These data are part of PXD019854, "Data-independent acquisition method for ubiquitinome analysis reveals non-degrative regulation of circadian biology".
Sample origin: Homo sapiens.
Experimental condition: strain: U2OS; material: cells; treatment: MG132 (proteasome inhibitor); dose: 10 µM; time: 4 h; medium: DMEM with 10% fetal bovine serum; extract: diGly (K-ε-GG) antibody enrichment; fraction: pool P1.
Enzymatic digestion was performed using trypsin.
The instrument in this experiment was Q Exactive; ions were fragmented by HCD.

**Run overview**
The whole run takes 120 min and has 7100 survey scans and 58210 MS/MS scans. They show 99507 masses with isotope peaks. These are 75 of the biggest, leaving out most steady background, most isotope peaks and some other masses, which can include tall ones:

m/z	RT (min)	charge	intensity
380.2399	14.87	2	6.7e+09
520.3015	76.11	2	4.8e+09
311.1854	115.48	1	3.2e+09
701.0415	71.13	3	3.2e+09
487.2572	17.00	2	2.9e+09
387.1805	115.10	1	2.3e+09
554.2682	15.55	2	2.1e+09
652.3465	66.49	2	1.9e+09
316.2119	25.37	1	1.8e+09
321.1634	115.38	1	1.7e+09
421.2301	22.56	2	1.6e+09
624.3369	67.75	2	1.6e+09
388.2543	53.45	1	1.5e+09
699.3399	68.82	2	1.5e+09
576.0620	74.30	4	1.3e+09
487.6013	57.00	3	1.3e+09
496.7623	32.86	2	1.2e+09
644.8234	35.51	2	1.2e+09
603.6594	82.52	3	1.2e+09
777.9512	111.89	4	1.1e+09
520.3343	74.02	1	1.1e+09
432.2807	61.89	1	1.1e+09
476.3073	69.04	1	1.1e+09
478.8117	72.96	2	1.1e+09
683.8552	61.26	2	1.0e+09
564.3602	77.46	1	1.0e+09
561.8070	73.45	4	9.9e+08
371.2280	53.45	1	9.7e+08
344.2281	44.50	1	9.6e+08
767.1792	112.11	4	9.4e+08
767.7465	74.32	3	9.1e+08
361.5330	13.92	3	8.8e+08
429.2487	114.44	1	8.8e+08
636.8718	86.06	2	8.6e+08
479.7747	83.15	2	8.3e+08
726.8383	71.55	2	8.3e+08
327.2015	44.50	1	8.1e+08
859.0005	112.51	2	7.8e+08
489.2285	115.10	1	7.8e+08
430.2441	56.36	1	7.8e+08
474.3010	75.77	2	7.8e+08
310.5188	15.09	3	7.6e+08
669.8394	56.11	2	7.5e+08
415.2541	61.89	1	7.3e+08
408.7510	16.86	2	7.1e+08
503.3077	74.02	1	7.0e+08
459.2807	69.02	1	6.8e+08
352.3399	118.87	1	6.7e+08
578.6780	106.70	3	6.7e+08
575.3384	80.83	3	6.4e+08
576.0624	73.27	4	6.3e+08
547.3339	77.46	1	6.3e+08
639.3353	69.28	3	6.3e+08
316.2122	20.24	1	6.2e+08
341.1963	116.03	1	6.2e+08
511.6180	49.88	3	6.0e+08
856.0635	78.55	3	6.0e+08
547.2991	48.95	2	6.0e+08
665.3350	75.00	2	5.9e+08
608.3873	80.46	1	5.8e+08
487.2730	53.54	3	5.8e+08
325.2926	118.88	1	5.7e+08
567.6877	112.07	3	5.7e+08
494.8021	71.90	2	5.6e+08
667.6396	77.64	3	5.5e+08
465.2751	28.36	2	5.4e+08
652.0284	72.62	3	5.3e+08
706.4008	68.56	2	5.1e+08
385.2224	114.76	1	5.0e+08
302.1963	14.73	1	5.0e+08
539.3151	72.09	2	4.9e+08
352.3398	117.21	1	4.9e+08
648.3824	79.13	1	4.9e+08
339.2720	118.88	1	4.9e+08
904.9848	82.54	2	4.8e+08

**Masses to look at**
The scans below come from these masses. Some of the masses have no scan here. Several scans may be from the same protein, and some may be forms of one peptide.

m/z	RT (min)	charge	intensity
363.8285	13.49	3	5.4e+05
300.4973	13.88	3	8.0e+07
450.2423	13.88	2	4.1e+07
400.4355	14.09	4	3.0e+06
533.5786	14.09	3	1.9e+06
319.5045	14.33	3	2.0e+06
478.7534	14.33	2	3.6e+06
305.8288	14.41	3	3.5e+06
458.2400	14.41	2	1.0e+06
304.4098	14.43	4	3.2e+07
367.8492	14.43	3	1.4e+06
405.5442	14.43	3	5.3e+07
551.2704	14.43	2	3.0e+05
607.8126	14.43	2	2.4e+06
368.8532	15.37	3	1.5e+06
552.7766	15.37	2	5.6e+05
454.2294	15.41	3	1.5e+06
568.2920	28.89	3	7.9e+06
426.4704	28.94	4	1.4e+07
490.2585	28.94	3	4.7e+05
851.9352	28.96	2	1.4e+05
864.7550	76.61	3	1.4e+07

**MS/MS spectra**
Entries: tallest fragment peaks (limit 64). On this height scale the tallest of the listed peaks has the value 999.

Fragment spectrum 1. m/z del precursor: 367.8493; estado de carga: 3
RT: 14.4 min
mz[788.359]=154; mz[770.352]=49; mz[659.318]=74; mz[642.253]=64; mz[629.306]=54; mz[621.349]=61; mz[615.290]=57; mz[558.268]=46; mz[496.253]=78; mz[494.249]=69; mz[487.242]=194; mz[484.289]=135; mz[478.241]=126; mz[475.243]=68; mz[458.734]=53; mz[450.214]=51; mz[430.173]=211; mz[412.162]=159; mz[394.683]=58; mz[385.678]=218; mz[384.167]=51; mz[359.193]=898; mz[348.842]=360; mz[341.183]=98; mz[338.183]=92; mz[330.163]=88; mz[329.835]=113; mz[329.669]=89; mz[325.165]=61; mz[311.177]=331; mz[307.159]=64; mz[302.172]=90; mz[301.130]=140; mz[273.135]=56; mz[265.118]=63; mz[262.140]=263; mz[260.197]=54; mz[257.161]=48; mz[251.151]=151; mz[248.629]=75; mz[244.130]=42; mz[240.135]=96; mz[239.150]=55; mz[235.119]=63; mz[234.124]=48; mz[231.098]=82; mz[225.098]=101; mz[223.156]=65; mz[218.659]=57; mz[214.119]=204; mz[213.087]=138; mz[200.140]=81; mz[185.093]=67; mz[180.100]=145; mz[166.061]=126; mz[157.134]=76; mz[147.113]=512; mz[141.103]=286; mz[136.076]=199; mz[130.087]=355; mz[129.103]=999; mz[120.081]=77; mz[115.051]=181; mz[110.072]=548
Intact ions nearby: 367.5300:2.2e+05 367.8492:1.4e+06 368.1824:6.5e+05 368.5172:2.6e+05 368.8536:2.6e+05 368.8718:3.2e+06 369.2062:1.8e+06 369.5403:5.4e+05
Peptide: AK[GG]EYHPDK (prob. 99%)
Labelled peaks: 110.072 -> imm. H, 129.103 -> y1-H2O, 130.087 -> y1-NH3, 136.076 -> imm. Y, 147.113 -> y1, 180.100 -> y3²⁺, 185.093 -> internal PD-CO, 213.087 -> internal PD, 235.119 -> internal HP, 244.130 -> y2-H2O, 248.629 -> y4²⁺, 262.140 -> y2, 273.135 -> internal YH-CO, 301.130 -> internal YH, 330.163 -> y5²⁺, 341.183 -> y3-H2O, 359.193 -> y3, 385.678 -> y6-H2O²⁺, 394.683 -> y6²⁺, 412.162 -> internal EYH-H2O, 430.173 -> internal EYH, 478.241 -> y4-H2O, 496.253 -> y4, 659.318 -> y5, 770.352 -> y6-H2O, 788.359 -> y6

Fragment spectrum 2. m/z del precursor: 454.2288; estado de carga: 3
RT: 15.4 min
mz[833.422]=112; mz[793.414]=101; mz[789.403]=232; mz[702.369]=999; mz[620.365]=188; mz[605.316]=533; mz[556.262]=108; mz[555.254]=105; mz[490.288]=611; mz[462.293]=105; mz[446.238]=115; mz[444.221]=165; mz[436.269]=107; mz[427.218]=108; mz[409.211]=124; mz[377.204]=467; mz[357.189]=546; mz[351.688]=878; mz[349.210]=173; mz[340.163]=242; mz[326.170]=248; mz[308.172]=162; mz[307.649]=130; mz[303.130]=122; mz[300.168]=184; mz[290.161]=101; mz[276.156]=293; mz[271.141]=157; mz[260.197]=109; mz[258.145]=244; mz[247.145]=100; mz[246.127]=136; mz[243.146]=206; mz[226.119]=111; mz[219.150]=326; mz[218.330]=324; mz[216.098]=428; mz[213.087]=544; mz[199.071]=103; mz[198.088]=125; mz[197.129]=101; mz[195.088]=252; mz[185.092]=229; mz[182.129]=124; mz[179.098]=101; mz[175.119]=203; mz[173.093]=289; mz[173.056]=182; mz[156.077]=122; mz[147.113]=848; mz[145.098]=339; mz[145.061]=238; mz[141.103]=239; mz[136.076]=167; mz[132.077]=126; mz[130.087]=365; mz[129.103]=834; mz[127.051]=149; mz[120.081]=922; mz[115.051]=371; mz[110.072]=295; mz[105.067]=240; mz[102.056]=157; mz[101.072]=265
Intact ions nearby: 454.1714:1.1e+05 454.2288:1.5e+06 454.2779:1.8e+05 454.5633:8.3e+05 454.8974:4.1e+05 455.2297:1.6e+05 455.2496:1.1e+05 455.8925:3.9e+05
Peptide: NK[GG]SQSPDLTEK (prob. 99%)
Labelled peaks: 101.072 -> imm. Q, 102.056 -> imm. E, 129.103 -> y1-H2O, 130.087 -> y1-NH3, 147.113 -> y1, 179.098 -> b2²⁺, 258.145 -> y2-H2O, 276.156 -> y2, 303.130 -> internal SQS, 326.170 -> internal PDL, 340.163 -> b2-NH3, 351.688 -> y6²⁺, 357.189 -> b2, 377.204 -> y3, 427.218 -> internal PDLT, 444.221 -> b3, 490.288 -> y4, 555.254 -> b4-NH3, 556.262 -> internal PDLTE, 605.316 -> y5, 702.369 -> y6, 789.403 -> y7

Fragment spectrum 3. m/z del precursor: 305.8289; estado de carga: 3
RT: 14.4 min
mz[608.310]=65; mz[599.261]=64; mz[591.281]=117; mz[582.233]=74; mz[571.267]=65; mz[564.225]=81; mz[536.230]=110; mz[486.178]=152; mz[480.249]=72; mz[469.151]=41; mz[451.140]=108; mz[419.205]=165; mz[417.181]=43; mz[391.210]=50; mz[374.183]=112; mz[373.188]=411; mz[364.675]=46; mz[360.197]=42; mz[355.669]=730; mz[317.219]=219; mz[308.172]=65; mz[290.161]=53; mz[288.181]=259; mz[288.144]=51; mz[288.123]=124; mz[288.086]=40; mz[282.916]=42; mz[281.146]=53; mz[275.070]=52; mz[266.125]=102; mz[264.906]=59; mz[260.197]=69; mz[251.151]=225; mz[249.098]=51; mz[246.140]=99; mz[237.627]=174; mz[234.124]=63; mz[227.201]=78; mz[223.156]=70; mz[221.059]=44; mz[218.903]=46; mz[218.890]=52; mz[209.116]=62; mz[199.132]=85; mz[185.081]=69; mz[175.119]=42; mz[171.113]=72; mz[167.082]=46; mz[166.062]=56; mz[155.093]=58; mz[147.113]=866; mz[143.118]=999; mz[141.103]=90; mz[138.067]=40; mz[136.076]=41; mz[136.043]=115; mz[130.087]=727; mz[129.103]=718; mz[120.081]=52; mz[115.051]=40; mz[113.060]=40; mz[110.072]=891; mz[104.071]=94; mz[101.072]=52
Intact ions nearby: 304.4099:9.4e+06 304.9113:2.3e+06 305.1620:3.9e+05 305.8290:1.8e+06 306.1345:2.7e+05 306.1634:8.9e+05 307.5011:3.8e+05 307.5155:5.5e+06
Peptide: GLHQM[Dioxidation]GIK (prob. 90%)
Labelled peaks: 101.072 -> imm. Q, 110.072 -> imm. H, 129.103 -> y1-H2O, 130.087 -> y1-NH3, 143.118 -> a2, 147.113 -> y1, 171.113 -> b2, 221.059 -> internal M[Dioxidation]G, 223.156 -> internal LH-CO, 251.151 -> internal LH, 260.197 -> y2, 266.125 -> internal HQ, 290.161 -> b3-H2O, 308.172 -> b3, 317.219 -> y3, 364.675 -> y6-NH3²⁺, 373.188 -> y6²⁺, 419.205 -> b4-NH3, 480.249 -> y4, 486.178 -> internal HQM[Dioxidation]G, 571.267 -> a5, 582.233 -> b5-NH3, 591.281 -> y5-NH3, 599.261 -> b5, 608.310 -> y5

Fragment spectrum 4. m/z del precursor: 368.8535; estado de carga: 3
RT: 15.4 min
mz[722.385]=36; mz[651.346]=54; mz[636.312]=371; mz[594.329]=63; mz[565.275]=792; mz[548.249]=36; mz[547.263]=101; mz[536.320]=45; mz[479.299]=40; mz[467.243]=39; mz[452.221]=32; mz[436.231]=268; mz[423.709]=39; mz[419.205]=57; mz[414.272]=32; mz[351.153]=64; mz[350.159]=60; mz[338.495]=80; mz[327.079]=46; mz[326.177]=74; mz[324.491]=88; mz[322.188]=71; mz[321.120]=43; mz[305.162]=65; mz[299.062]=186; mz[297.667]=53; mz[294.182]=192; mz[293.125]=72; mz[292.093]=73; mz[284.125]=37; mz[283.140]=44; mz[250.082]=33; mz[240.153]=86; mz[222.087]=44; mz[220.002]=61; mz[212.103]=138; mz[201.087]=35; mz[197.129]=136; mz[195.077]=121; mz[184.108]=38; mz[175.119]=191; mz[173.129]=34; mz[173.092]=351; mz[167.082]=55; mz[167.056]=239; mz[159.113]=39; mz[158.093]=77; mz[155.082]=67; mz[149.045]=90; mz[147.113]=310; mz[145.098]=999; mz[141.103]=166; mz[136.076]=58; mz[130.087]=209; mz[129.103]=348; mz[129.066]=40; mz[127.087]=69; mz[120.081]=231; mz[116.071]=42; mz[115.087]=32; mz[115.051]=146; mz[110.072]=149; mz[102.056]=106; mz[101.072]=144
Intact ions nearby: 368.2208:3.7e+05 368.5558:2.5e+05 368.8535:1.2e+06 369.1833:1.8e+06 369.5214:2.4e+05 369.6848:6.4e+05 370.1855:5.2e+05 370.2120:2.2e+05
Peptide: NPNAGDK[GG]FK (prob. 98%)
Labelled peaks: 120.081 -> imm. F, 129.103 -> y1-H2O, 130.087 -> y1-NH3, 147.113 -> y1, 184.108 -> a2, 195.077 -> b2-NH3, 212.103 -> b2, 294.182 -> y2, 326.177 -> y4²⁺, 536.320 -> y3, 651.346 -> y4

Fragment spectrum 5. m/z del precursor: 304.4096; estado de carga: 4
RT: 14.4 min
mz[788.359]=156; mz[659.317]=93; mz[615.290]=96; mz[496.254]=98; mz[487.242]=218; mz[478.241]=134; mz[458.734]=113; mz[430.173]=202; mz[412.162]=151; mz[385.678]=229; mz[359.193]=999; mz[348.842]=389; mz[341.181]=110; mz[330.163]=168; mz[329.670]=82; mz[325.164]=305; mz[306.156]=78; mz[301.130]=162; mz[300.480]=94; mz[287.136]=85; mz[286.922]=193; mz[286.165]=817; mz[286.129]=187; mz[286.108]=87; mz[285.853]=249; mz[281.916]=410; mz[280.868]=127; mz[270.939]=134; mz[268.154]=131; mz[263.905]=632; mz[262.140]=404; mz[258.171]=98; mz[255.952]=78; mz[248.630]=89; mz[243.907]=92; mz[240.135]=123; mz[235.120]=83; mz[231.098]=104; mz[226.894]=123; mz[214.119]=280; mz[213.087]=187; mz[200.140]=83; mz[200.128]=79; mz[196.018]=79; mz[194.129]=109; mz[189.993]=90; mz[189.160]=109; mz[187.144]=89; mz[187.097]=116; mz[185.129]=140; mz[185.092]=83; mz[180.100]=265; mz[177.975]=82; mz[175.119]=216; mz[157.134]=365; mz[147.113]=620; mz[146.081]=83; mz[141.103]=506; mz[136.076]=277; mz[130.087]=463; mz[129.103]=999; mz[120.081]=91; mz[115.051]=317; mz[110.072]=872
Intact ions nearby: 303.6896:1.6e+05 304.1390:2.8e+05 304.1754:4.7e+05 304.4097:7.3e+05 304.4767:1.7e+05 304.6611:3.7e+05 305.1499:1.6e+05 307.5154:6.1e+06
Against scan 1, the neutral mass is about 113.08 Da heavier. The two peak together, so the shorter may have broken off the longer in the ion source. The peaks in common include scan 1's y2, y3, y3²⁺, y4, y4²⁺, y5, y5²⁺ and y6.
Peptide: LAK[GG]EYHPDK (prob. 99%)
Labelled peaks: 110.072 -> imm. H, 129.103 -> y1-H2O, 130.087 -> y1-NH3, 136.076 -> imm. Y, 147.113 -> y1, 157.134 -> a2, 180.100 -> y3²⁺, 185.129 -> b2, 248.630 -> y4²⁺, 262.140 -> y2, 330.163 -> y5²⁺, 341.181 -> y3-H2O, 359.193 -> y3, 385.678 -> y6-H2O²⁺, 412.162 -> internal EYH-H2O, 430.173 -> internal EYH, 478.241 -> y4-H2O, 496.254 -> y4, 659.317 -> y5, 788.359 -> y6

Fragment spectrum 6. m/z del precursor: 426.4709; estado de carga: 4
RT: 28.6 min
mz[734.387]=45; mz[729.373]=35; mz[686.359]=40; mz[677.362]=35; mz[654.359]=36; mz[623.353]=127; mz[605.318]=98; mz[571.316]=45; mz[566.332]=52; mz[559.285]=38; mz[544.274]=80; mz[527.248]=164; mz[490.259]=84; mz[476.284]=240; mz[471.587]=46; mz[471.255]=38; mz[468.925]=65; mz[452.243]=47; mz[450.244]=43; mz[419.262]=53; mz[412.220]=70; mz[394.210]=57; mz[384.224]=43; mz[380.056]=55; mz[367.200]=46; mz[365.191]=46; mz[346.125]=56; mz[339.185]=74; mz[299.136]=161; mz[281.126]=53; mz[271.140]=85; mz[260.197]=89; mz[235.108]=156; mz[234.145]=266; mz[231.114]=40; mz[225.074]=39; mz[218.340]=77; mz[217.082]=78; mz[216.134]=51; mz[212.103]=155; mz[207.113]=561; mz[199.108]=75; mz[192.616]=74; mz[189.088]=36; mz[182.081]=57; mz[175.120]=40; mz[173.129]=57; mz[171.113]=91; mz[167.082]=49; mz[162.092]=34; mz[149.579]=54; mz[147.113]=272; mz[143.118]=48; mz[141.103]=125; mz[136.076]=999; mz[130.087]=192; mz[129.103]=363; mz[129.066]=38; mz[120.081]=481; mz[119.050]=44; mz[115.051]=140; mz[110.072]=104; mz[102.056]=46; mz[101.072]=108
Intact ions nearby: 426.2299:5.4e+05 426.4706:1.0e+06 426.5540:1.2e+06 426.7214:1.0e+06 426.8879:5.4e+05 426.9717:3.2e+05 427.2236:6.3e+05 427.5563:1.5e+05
Peptide: YAPTEK[GG]GLHQM[Oxidation]GIK (prob. 99%)
Labelled peaks: 101.072 -> imm. Q, 102.056 -> imm. E, 110.072 -> imm. H, 129.103 -> y1-H2O, 130.087 -> y1-NH3, 136.076 -> imm. Y, 147.113 -> y1, 207.113 -> a2, 235.108 -> b2, 260.197 -> y2, 365.191 -> y6²⁺, 450.244 -> y8²⁺, 490.259 -> y12³⁺, 571.316 -> y9²⁺, 654.359 -> y11-CH4SO²⁺, 686.359 -> y11²⁺, 729.373 -> y6

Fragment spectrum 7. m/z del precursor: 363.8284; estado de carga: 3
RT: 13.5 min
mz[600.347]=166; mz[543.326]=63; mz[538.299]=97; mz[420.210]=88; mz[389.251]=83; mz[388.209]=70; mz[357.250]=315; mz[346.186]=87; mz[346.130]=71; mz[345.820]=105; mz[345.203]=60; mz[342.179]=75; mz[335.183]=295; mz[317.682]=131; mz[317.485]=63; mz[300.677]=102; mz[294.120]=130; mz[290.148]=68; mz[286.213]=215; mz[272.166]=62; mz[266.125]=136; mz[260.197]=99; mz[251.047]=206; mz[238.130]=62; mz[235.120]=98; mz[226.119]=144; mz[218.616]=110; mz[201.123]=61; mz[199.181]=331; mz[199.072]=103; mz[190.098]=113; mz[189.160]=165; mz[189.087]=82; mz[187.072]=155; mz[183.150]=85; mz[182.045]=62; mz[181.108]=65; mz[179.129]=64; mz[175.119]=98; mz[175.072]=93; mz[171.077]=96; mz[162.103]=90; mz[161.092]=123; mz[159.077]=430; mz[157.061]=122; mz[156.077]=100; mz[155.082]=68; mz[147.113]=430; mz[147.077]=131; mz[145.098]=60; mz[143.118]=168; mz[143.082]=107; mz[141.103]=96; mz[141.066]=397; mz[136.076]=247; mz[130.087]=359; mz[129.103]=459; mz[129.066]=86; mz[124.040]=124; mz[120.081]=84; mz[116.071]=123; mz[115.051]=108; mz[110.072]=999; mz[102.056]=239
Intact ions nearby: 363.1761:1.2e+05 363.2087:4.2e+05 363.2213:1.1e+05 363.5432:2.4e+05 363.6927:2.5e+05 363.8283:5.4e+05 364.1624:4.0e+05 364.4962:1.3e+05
Peptide: GEDM[Oxidation]M[Oxidation]HPLK (prob. 99%)
Labelled peaks: 102.056 -> imm. E, 110.072 -> imm. H, 129.103 -> y1-H2O, 130.087 -> y1-NH3, 147.113 -> y1, 159.077 -> a2, 179.129 -> y3²⁺, 187.072 -> b2, 260.197 -> y2, 357.250 -> y3

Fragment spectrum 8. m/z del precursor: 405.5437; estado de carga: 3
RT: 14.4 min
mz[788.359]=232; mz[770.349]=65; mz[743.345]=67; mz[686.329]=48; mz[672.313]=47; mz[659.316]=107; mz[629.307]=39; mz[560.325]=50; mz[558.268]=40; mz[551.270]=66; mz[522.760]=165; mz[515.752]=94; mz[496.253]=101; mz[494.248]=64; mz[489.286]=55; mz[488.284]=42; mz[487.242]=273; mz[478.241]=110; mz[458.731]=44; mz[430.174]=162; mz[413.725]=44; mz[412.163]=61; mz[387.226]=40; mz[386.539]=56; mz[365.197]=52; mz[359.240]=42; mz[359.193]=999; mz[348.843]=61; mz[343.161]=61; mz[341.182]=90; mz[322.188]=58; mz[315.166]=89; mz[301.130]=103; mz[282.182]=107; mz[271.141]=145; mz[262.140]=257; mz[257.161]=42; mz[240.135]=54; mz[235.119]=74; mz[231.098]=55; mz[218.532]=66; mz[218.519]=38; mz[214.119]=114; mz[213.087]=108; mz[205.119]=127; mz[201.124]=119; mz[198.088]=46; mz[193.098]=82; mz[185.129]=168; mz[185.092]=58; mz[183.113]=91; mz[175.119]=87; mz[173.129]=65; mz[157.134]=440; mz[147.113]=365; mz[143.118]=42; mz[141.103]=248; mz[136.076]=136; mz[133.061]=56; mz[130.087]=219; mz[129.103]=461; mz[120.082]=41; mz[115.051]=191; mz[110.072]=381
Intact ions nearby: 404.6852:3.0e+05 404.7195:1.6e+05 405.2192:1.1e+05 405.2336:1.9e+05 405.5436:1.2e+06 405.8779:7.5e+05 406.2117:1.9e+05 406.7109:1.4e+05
Same neutral mass as scan 5, in a different charge state and at about the same time. The peaks in common include scan 5's b2, y1, y2, y3, y4, y5 and y6.
Peptide: LAK[GG]EYHPDK (prob. 99%)
Labelled peaks: 110.072 -> imm. H, 129.103 -> y1-H2O, 130.087 -> y1-NH3, 136.076 -> imm. Y, 147.113 -> y1, 157.134 -> a2, 185.092 -> internal PD-CO, 185.129 -> b2, 213.087 -> internal PD, 235.119 -> internal HP, 262.140 -> y2, 301.130 -> internal YH, 341.182 -> y3-H2O, 359.193 -> y3, 412.163 -> internal EYH-H2O, 430.174 -> internal EYH, 478.241 -> y4-H2O, 496.253 -> y4, 515.752 -> y7²⁺, 551.270 -> y8²⁺, 659.316 -> y5, 672.313 -> internal K[GG]EYH, 770.349 -> y6-H2O, 788.359 -> y6

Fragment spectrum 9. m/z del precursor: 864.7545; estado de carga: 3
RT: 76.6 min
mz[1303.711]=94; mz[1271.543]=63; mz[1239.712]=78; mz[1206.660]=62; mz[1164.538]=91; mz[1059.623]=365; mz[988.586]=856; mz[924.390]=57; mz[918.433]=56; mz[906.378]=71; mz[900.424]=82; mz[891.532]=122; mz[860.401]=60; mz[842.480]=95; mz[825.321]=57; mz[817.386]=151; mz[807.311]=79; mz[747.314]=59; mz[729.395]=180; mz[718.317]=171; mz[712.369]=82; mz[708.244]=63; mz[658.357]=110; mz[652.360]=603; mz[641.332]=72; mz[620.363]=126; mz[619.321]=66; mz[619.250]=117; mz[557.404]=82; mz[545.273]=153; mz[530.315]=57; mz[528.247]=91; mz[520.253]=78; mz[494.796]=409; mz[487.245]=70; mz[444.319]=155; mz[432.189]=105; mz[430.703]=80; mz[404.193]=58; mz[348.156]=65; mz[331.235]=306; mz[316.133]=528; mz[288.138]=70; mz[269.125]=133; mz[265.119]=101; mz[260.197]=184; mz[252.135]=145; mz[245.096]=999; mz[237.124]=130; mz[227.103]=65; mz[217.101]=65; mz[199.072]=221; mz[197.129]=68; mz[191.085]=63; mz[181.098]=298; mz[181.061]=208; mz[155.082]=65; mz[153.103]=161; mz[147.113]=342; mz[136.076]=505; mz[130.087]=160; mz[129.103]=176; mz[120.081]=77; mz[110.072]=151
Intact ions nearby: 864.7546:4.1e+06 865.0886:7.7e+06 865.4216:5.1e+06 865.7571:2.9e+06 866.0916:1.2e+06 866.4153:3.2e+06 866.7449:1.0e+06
Peptide: EC[Carbamidomethyl]PEGH[Oxidation]VVTYTPM[Oxidation]APGNYLIAIK (prob. 40%) or EC[Carbamidomethyl]P[Oxidation]EGHVVTYTPM[Oxidation]APGNYLIAIK (prob. 30%) or another sequence or form (prob. 30%)
These differ only in where the modification sits.
Labelled peaks (first sequence): 110.072 -> imm. H, 129.103 -> y1-H2O, 130.087 -> y1-NH3, 136.076 -> imm. Y, 147.113 -> y1, 155.082 -> internal PG, 217.101 -> internal PM[Oxidation]-CO, 227.103 -> internal PE, 237.124 -> internal TY-CO, 245.096 -> internal PM[Oxidation], 260.197 -> y2, 265.119 -> internal TY, 269.125 -> internal PGN, 316.133 -> internal PM[Oxidation]A, 331.235 -> y3, 432.189 -> internal PGNY, 444.319 -> y4, 494.796 -> y9²⁺, 530.315 -> y10²⁺, 545.273 -> internal PGNYL, 557.404 -> y5, 620.363 -> y12-CH4SO²⁺, 652.360 -> y12²⁺, 658.357 -> internal PGNYLI, 708.244 -> b6-H2O, 807.311 -> b7-H2O, 825.321 -> b7, 891.532 -> y8, 906.378 -> b8-H2O, 924.390 -> b8, 988.586 -> y9, 1059.623 -> y10, 1206.660 -> y11, 1239.712 -> y12-CH4SO, 1271.543 -> b11-H2O, 1303.711 -> y12

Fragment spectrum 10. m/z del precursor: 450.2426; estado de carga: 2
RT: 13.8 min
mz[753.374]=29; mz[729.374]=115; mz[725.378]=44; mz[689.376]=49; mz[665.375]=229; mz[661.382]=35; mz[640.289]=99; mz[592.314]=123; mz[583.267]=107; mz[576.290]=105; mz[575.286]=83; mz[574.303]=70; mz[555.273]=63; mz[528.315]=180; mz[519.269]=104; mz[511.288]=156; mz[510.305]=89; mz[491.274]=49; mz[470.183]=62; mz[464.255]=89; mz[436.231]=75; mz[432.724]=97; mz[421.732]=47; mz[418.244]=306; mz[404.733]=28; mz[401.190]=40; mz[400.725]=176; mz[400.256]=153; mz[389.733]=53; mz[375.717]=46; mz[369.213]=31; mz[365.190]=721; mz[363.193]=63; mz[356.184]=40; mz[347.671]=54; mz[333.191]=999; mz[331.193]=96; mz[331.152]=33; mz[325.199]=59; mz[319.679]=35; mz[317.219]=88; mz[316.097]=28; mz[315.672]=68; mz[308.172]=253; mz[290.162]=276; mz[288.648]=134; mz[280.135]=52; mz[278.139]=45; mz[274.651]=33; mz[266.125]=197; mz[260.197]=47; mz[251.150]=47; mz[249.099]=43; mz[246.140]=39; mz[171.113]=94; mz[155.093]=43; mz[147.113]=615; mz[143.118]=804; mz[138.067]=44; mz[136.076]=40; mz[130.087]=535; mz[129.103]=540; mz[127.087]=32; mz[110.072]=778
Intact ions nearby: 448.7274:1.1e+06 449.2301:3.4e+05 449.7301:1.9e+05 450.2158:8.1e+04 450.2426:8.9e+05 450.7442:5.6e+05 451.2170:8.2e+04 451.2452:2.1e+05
Against scan 3, the neutral mass is about 15.99 Da lighter. Shared peaks include that scan's b2, b3, y1, y2 and y3. Shifted by that mass, divided by the ion's charge: scan 3's b5 to 583.267, y4 to 464.255, y5 to 592.314, y6²⁺ to 365.190.
Peptide: GLHQM[Oxidation]GIK (prob. 99%)
Labelled peaks: 110.072 -> imm. H, 129.103 -> y1-H2O, 130.087 -> y1-NH3, 143.118 -> a2, 147.113 -> y1, 171.113 -> b2, 251.150 -> internal LH, 260.197 -> y2, 266.125 -> internal HQ, 290.162 -> b3-H2O, 308.172 -> b3, 317.219 -> y3, 333.191 -> y6-CH4SO²⁺, 365.190 -> y6²⁺, 389.733 -> y7-CH4SO²⁺, 400.256 -> y4-CH4SO, 418.244 -> parent-CH4SO²⁺, 421.732 -> y7²⁺, 436.231 -> b4, 464.255 -> y4, 470.183 -> internal HQM[Oxidation]G, 519.269 -> b5-CH4SO, 528.315 -> y5-CH4SO, 555.273 -> a5, 575.286 -> y5-NH3, 576.290 -> b6-CH4SO, 583.267 -> b5, 592.314 -> y5, 640.289 -> b6, 665.375 -> y6-CH4SO, 689.376 -> b7-CH4SO, 725.378 -> a7, 729.374 -> y6, 753.374 -> b7

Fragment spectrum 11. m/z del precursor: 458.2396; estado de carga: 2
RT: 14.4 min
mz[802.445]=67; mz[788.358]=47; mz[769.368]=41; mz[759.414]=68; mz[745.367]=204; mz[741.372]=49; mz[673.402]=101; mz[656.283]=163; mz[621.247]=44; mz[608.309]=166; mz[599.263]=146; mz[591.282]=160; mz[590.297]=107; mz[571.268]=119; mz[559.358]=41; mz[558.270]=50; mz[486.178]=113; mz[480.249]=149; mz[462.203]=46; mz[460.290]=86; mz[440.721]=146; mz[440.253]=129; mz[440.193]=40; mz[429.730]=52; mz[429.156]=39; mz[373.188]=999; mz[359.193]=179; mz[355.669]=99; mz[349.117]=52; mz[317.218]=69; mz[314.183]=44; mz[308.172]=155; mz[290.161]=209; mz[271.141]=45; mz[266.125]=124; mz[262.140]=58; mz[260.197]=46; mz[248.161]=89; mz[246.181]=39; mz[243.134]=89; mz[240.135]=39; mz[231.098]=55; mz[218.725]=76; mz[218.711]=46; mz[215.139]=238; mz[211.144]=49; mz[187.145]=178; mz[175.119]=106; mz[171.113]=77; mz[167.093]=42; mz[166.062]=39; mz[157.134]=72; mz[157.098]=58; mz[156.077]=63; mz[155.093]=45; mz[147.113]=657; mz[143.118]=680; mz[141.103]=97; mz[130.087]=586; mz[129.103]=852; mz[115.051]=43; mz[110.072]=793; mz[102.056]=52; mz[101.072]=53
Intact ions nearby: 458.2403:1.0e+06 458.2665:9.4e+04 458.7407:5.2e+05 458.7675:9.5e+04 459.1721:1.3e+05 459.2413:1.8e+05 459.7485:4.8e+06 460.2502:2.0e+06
Same neutral mass as scan 3, in a different charge state and at about the same time. The peaks in common include scan 3's b3, b5, y1, y2, y3, y4, y5 and y6²⁺.
Peptide: GLHQM[Dioxidation]GIK (prob. 90%)
Labelled peaks: 101.072 -> imm. Q, 110.072 -> imm. H, 129.103 -> y1-H2O, 130.087 -> y1-NH3, 143.118 -> a2, 147.113 -> y1, 171.113 -> b2, 260.197 -> y2, 266.125 -> internal HQ, 290.161 -> b3-H2O, 308.172 -> b3, 317.218 -> y3, 349.117 -> internal QM[Dioxidation]G, 373.188 -> y6²⁺, 429.156 -> internal HQM[Dioxidation], 429.730 -> y7²⁺, 462.203 -> internal QM[Dioxidation]GI, 480.249 -> y4, 486.178 -> internal HQM[Dioxidation]G, 571.268 -> a5, 591.282 -> y5-NH3, 599.263 -> b5, 608.309 -> y5, 656.283 -> b6, 741.372 -> a7, 745.367 -> y6, 769.368 -> b7

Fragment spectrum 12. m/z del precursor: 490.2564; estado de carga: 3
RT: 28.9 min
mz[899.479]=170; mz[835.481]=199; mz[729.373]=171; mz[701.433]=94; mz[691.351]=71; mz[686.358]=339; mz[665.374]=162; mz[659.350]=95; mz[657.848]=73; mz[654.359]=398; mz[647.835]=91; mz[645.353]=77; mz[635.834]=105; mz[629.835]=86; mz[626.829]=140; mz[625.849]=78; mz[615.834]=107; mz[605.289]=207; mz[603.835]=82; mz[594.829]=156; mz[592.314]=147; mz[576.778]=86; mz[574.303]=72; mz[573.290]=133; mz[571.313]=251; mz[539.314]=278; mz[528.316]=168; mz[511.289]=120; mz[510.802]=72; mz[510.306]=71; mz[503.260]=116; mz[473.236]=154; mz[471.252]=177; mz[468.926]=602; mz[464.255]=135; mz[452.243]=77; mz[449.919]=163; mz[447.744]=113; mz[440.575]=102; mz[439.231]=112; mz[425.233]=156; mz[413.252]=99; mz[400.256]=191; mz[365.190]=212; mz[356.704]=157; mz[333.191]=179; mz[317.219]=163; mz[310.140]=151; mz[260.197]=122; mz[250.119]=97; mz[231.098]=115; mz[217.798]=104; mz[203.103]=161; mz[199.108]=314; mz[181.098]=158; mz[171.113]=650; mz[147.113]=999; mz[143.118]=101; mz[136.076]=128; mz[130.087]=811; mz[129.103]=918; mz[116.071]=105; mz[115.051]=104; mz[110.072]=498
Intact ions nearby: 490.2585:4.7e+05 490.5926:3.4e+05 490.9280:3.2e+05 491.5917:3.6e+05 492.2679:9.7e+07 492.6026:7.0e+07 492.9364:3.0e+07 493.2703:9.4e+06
Compared with scan 6, the neutral mass is about 234.11 Da lighter. The two peak together, so the shorter may have broken off the longer in the ion source. The peaks in common include that scan's y1, y2, y6, y6²⁺, y9²⁺ and y11²⁺.
Peptide: PTEK[GG]GLHQM[Oxidation]GIK (prob. 99%)
Labelled peaks: 110.072 -> imm. H, 129.103 -> y1-H2O, 130.087 -> y1-NH3, 147.113 -> y1, 171.113 -> a2, 181.098 -> b2-H2O, 199.108 -> b2, 203.103 -> internal TE-CO, 231.098 -> internal TE, 260.197 -> y2, 310.140 -> b3-H2O, 317.219 -> y3, 333.191 -> y6-CH4SO²⁺, 365.190 -> y6²⁺, 400.256 -> y4-CH4SO, 413.252 -> internal K[GG]GL, 439.231 -> b7²⁺, 464.255 -> y4, 468.926 -> parent-CH4SO³⁺, 473.236 -> internal TEK[GG], 503.260 -> b8²⁺, 528.316 -> y5-CH4SO, 539.314 -> y9-CH4SO²⁺, 571.313 -> y9²⁺, 576.778 -> b9²⁺, 592.314 -> y5, 603.835 -> y10-CH4SO²⁺, 605.289 -> b10²⁺, 626.829 -> y10-H2O²⁺, 635.834 -> y10²⁺, 654.359 -> y11-CH4SO²⁺, 665.374 -> y6-CH4SO, 686.358 -> y11²⁺, 729.373 -> y6, 835.481 -> y8-CH4SO, 899.479 -> y8

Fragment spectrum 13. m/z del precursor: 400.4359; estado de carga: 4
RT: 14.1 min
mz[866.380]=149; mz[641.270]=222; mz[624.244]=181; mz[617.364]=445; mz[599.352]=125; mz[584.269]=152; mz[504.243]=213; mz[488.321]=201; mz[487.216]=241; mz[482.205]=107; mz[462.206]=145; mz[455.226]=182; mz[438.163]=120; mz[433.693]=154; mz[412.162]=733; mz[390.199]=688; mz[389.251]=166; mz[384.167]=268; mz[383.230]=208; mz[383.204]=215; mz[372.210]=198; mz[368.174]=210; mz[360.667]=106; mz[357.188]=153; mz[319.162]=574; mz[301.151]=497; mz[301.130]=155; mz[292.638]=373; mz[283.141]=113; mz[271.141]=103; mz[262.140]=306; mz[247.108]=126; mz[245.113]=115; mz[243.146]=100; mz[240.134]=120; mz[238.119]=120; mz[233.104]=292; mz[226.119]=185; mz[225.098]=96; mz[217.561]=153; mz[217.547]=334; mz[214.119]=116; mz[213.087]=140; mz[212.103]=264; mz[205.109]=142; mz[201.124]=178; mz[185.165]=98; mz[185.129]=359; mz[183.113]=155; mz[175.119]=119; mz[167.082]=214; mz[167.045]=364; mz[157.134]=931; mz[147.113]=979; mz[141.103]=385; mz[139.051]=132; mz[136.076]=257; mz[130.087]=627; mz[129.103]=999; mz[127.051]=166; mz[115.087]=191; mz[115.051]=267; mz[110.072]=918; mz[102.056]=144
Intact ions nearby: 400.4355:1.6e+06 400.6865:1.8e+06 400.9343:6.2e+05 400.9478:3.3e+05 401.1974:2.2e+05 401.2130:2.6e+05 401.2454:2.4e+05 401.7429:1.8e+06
Peptide: EYHPDK[GG]NPNAGDK (prob. 99%)
Labelled peaks: 102.056 -> a1, 110.072 -> imm. H, 129.103 -> y1-H2O, 130.087 -> y1-NH3, 136.076 -> imm. Y, 147.113 -> y1, 212.103 -> internal NP, 213.087 -> internal PD, 245.113 -> y2-NH3, 262.140 -> y2, 283.141 -> internal PNA, 292.638 -> y6-NH3²⁺, 301.130 -> internal YH, 301.151 -> y6²⁺, 319.162 -> y3, 357.188 -> internal K[GG]N, 368.174 -> y12⁴⁺, 390.199 -> y4, 412.162 -> b3-H2O, 433.693 -> b6-H2O²⁺, 455.226 -> internal PDK[GG], 487.216 -> y5-NH3, 504.243 -> y5, 584.269 -> y6-NH3, 624.244 -> b5-H2O, 866.380 -> b6-H2O

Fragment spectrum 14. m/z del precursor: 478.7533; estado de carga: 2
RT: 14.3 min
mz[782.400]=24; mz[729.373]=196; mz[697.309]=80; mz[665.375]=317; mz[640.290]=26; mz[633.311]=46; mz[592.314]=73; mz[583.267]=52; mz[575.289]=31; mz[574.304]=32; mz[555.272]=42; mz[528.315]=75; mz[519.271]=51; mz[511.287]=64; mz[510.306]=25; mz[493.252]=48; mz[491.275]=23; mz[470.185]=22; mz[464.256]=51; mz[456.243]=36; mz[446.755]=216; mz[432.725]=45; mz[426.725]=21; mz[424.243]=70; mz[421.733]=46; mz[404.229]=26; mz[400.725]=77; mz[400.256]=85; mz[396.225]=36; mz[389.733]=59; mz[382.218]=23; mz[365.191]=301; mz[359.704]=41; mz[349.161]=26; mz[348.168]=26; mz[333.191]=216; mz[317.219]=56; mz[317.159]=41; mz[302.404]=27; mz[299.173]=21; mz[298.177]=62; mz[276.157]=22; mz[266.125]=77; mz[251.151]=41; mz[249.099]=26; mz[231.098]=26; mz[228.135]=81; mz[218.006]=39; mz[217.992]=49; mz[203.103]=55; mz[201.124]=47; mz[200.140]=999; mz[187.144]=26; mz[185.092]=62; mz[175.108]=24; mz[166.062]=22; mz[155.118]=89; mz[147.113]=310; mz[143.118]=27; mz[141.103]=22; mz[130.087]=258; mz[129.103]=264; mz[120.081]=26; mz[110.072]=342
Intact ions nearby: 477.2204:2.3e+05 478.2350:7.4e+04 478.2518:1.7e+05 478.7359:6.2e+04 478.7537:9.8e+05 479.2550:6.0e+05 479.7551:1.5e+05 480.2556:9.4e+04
Compared with scan 10, the neutral mass is about 57.02 Da heavier. Recurring here: that scan's y1, y3, y4, y5, y6 and y7²⁺. Moved by the same mass: scan 10's b2 to 228.135, b3 to 365.191, b4 to 493.252, b5 to 640.290, b6 to 697.309.
Peptide: [Carbamidomethyl]-GLHQM[Oxidation]GIK (prob. 85%) or another sequence or form (prob. 15%)
Labelled peaks: 110.072 -> imm. H, 129.103 -> y1-H2O, 130.087 -> y1-NH3, 147.113 -> y1, 200.140 -> a2, 228.135 -> b2, 251.151 -> internal LH, 266.125 -> internal HQ, 317.219 -> y3, 349.161 -> b6²⁺, 365.191 -> b3, 389.733 -> y7-CH4SO²⁺, 400.256 -> y4-CH4SO, 421.733 -> y7²⁺, 446.755 -> parent-CH4SO²⁺, 464.256 -> y4, 470.185 -> internal HQM[Oxidation]G, 493.252 -> b4, 528.315 -> y5-CH4SO, 575.289 -> y5-NH3, 592.314 -> y5, 633.311 -> b6-CH4SO, 640.290 -> b5, 665.375 -> y6-CH4SO, 697.309 -> b6, 729.373 -> y6

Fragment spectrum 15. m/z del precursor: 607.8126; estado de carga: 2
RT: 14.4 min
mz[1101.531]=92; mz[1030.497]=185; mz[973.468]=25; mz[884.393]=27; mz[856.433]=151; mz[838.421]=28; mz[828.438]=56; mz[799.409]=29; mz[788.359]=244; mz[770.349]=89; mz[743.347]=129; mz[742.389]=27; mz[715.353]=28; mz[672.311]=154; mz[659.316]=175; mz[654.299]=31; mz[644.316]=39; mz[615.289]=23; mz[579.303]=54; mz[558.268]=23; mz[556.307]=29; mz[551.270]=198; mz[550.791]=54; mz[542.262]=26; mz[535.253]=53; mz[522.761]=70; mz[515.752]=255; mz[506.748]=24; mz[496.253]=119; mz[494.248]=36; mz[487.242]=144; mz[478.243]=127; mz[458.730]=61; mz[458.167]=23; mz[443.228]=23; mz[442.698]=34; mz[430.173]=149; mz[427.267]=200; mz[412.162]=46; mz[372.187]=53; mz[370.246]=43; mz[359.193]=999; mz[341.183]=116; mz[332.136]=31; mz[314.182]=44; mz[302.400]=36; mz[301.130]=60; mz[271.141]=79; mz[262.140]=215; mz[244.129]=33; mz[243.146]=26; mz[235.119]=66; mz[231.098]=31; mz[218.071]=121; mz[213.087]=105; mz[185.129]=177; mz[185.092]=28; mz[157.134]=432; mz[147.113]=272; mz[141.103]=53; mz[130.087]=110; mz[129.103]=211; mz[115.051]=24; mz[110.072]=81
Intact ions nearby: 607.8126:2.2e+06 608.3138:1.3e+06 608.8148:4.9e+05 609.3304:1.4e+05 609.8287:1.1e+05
Same neutral mass as scan 5, in a different charge state and at about the same time. The peaks in common include that scan's b2, y1, y2, y3, y4, y5 and y6.
Peptide: LAK[GG]EYHPDK (prob. 99%)
Labelled peaks: 110.072 -> imm. H, 129.103 -> y1-H2O, 130.087 -> y1-NH3, 147.113 -> y1, 157.134 -> a2, 185.092 -> internal PD-CO, 185.129 -> b2, 213.087 -> internal PD, 235.119 -> internal HP, 244.129 -> y2-H2O, 262.140 -> y2, 301.130 -> internal YH, 314.182 -> internal AK[GG], 341.183 -> y3-H2O, 359.193 -> y3, 372.187 -> internal K[GG]E, 412.162 -> internal EYH-H2O, 427.267 -> b3, 430.173 -> internal EYH, 443.228 -> internal AK[GG]E, 478.243 -> y4-H2O, 496.253 -> y4, 506.748 -> y7-H2O²⁺, 515.752 -> y7²⁺, 535.253 -> internal K[GG]EY, 542.262 -> y8-H2O²⁺, 551.270 -> y8²⁺, 556.307 -> b4, 659.316 -> y5, 672.311 -> internal K[GG]EYH, 770.349 -> y6-H2O, 788.359 -> y6, 828.438 -> a6, 838.421 -> b6-H2O, 856.433 -> b6, 1030.497 -> y7, 1101.531 -> y8

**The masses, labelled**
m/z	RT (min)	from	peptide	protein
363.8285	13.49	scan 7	GEDM[Oxidation]M[Oxidation]HPLK	DNAJA2
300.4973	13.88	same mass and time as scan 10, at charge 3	GLHQM[Oxidation]GIK	FLNC
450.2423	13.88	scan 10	GLHQM[Oxidation]GIK	FLNC
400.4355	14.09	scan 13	EYHPDK[GG]NPNAGDK	DNAJA2
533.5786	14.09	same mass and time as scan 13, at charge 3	EYHPDK[GG]NPNAGDK	DNAJA2
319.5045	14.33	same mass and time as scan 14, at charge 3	[Carbamidomethyl]-GLHQM[Oxidation]GIK	FLNC
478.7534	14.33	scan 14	[Carbamidomethyl]-GLHQM[Oxidation]GIK	FLNC
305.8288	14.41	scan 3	GLHQM[Dioxidation]GIK	FLNC
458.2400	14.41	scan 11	GLHQM[Dioxidation]GIK	FLNC
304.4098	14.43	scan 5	LAK[GG]EYHPDK	DNAJA2
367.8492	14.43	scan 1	AK[GG]EYHPDK	DNAJA2
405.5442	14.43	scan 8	LAK[GG]EYHPDK	DNAJA2
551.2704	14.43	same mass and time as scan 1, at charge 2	AK[GG]EYHPDK	DNAJA2
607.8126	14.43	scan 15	LAK[GG]EYHPDK	DNAJA2
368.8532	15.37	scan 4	NPNAGDK[GG]FK	DNAJA2
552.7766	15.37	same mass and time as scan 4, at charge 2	NPNAGDK[GG]FK	DNAJA2
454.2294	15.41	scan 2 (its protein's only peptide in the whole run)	NK[GG]SQSPDLTEK	TBCCD1 (rests on one peptide)
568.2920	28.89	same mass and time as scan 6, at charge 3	YAPTEK[GG]GLHQM[Oxidation]GIK	FLNC
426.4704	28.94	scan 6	YAPTEK[GG]GLHQM[Oxidation]GIK	FLNC
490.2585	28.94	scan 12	PTEK[GG]GLHQM[Oxidation]GIK	FLNC
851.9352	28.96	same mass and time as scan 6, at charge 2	YAPTEK[GG]GLHQM[Oxidation]GIK	FLNC
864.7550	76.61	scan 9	EC[Carbamidomethyl]PEGH[Oxidation]VVTYTPM[Oxidation]APGNYLIAIK (only a guess)	FLNC, if the peptide is right

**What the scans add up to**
- Scans 1, 4, 5, 7, 8, 13 and 15: 5 peptides of DnaJ homolog subfamily A member 2 (DNAJA2, O60884). These scans cover residues 31-48 and 113-121 of its 412 residues.
- Scans 3, 6, 10, 11, 12 and 14: 3 peptides of Filamin-C (FLNC, Q14315). These scans cover residues 1826-1839 of its 2725 residues. Scan 9 may belong here too.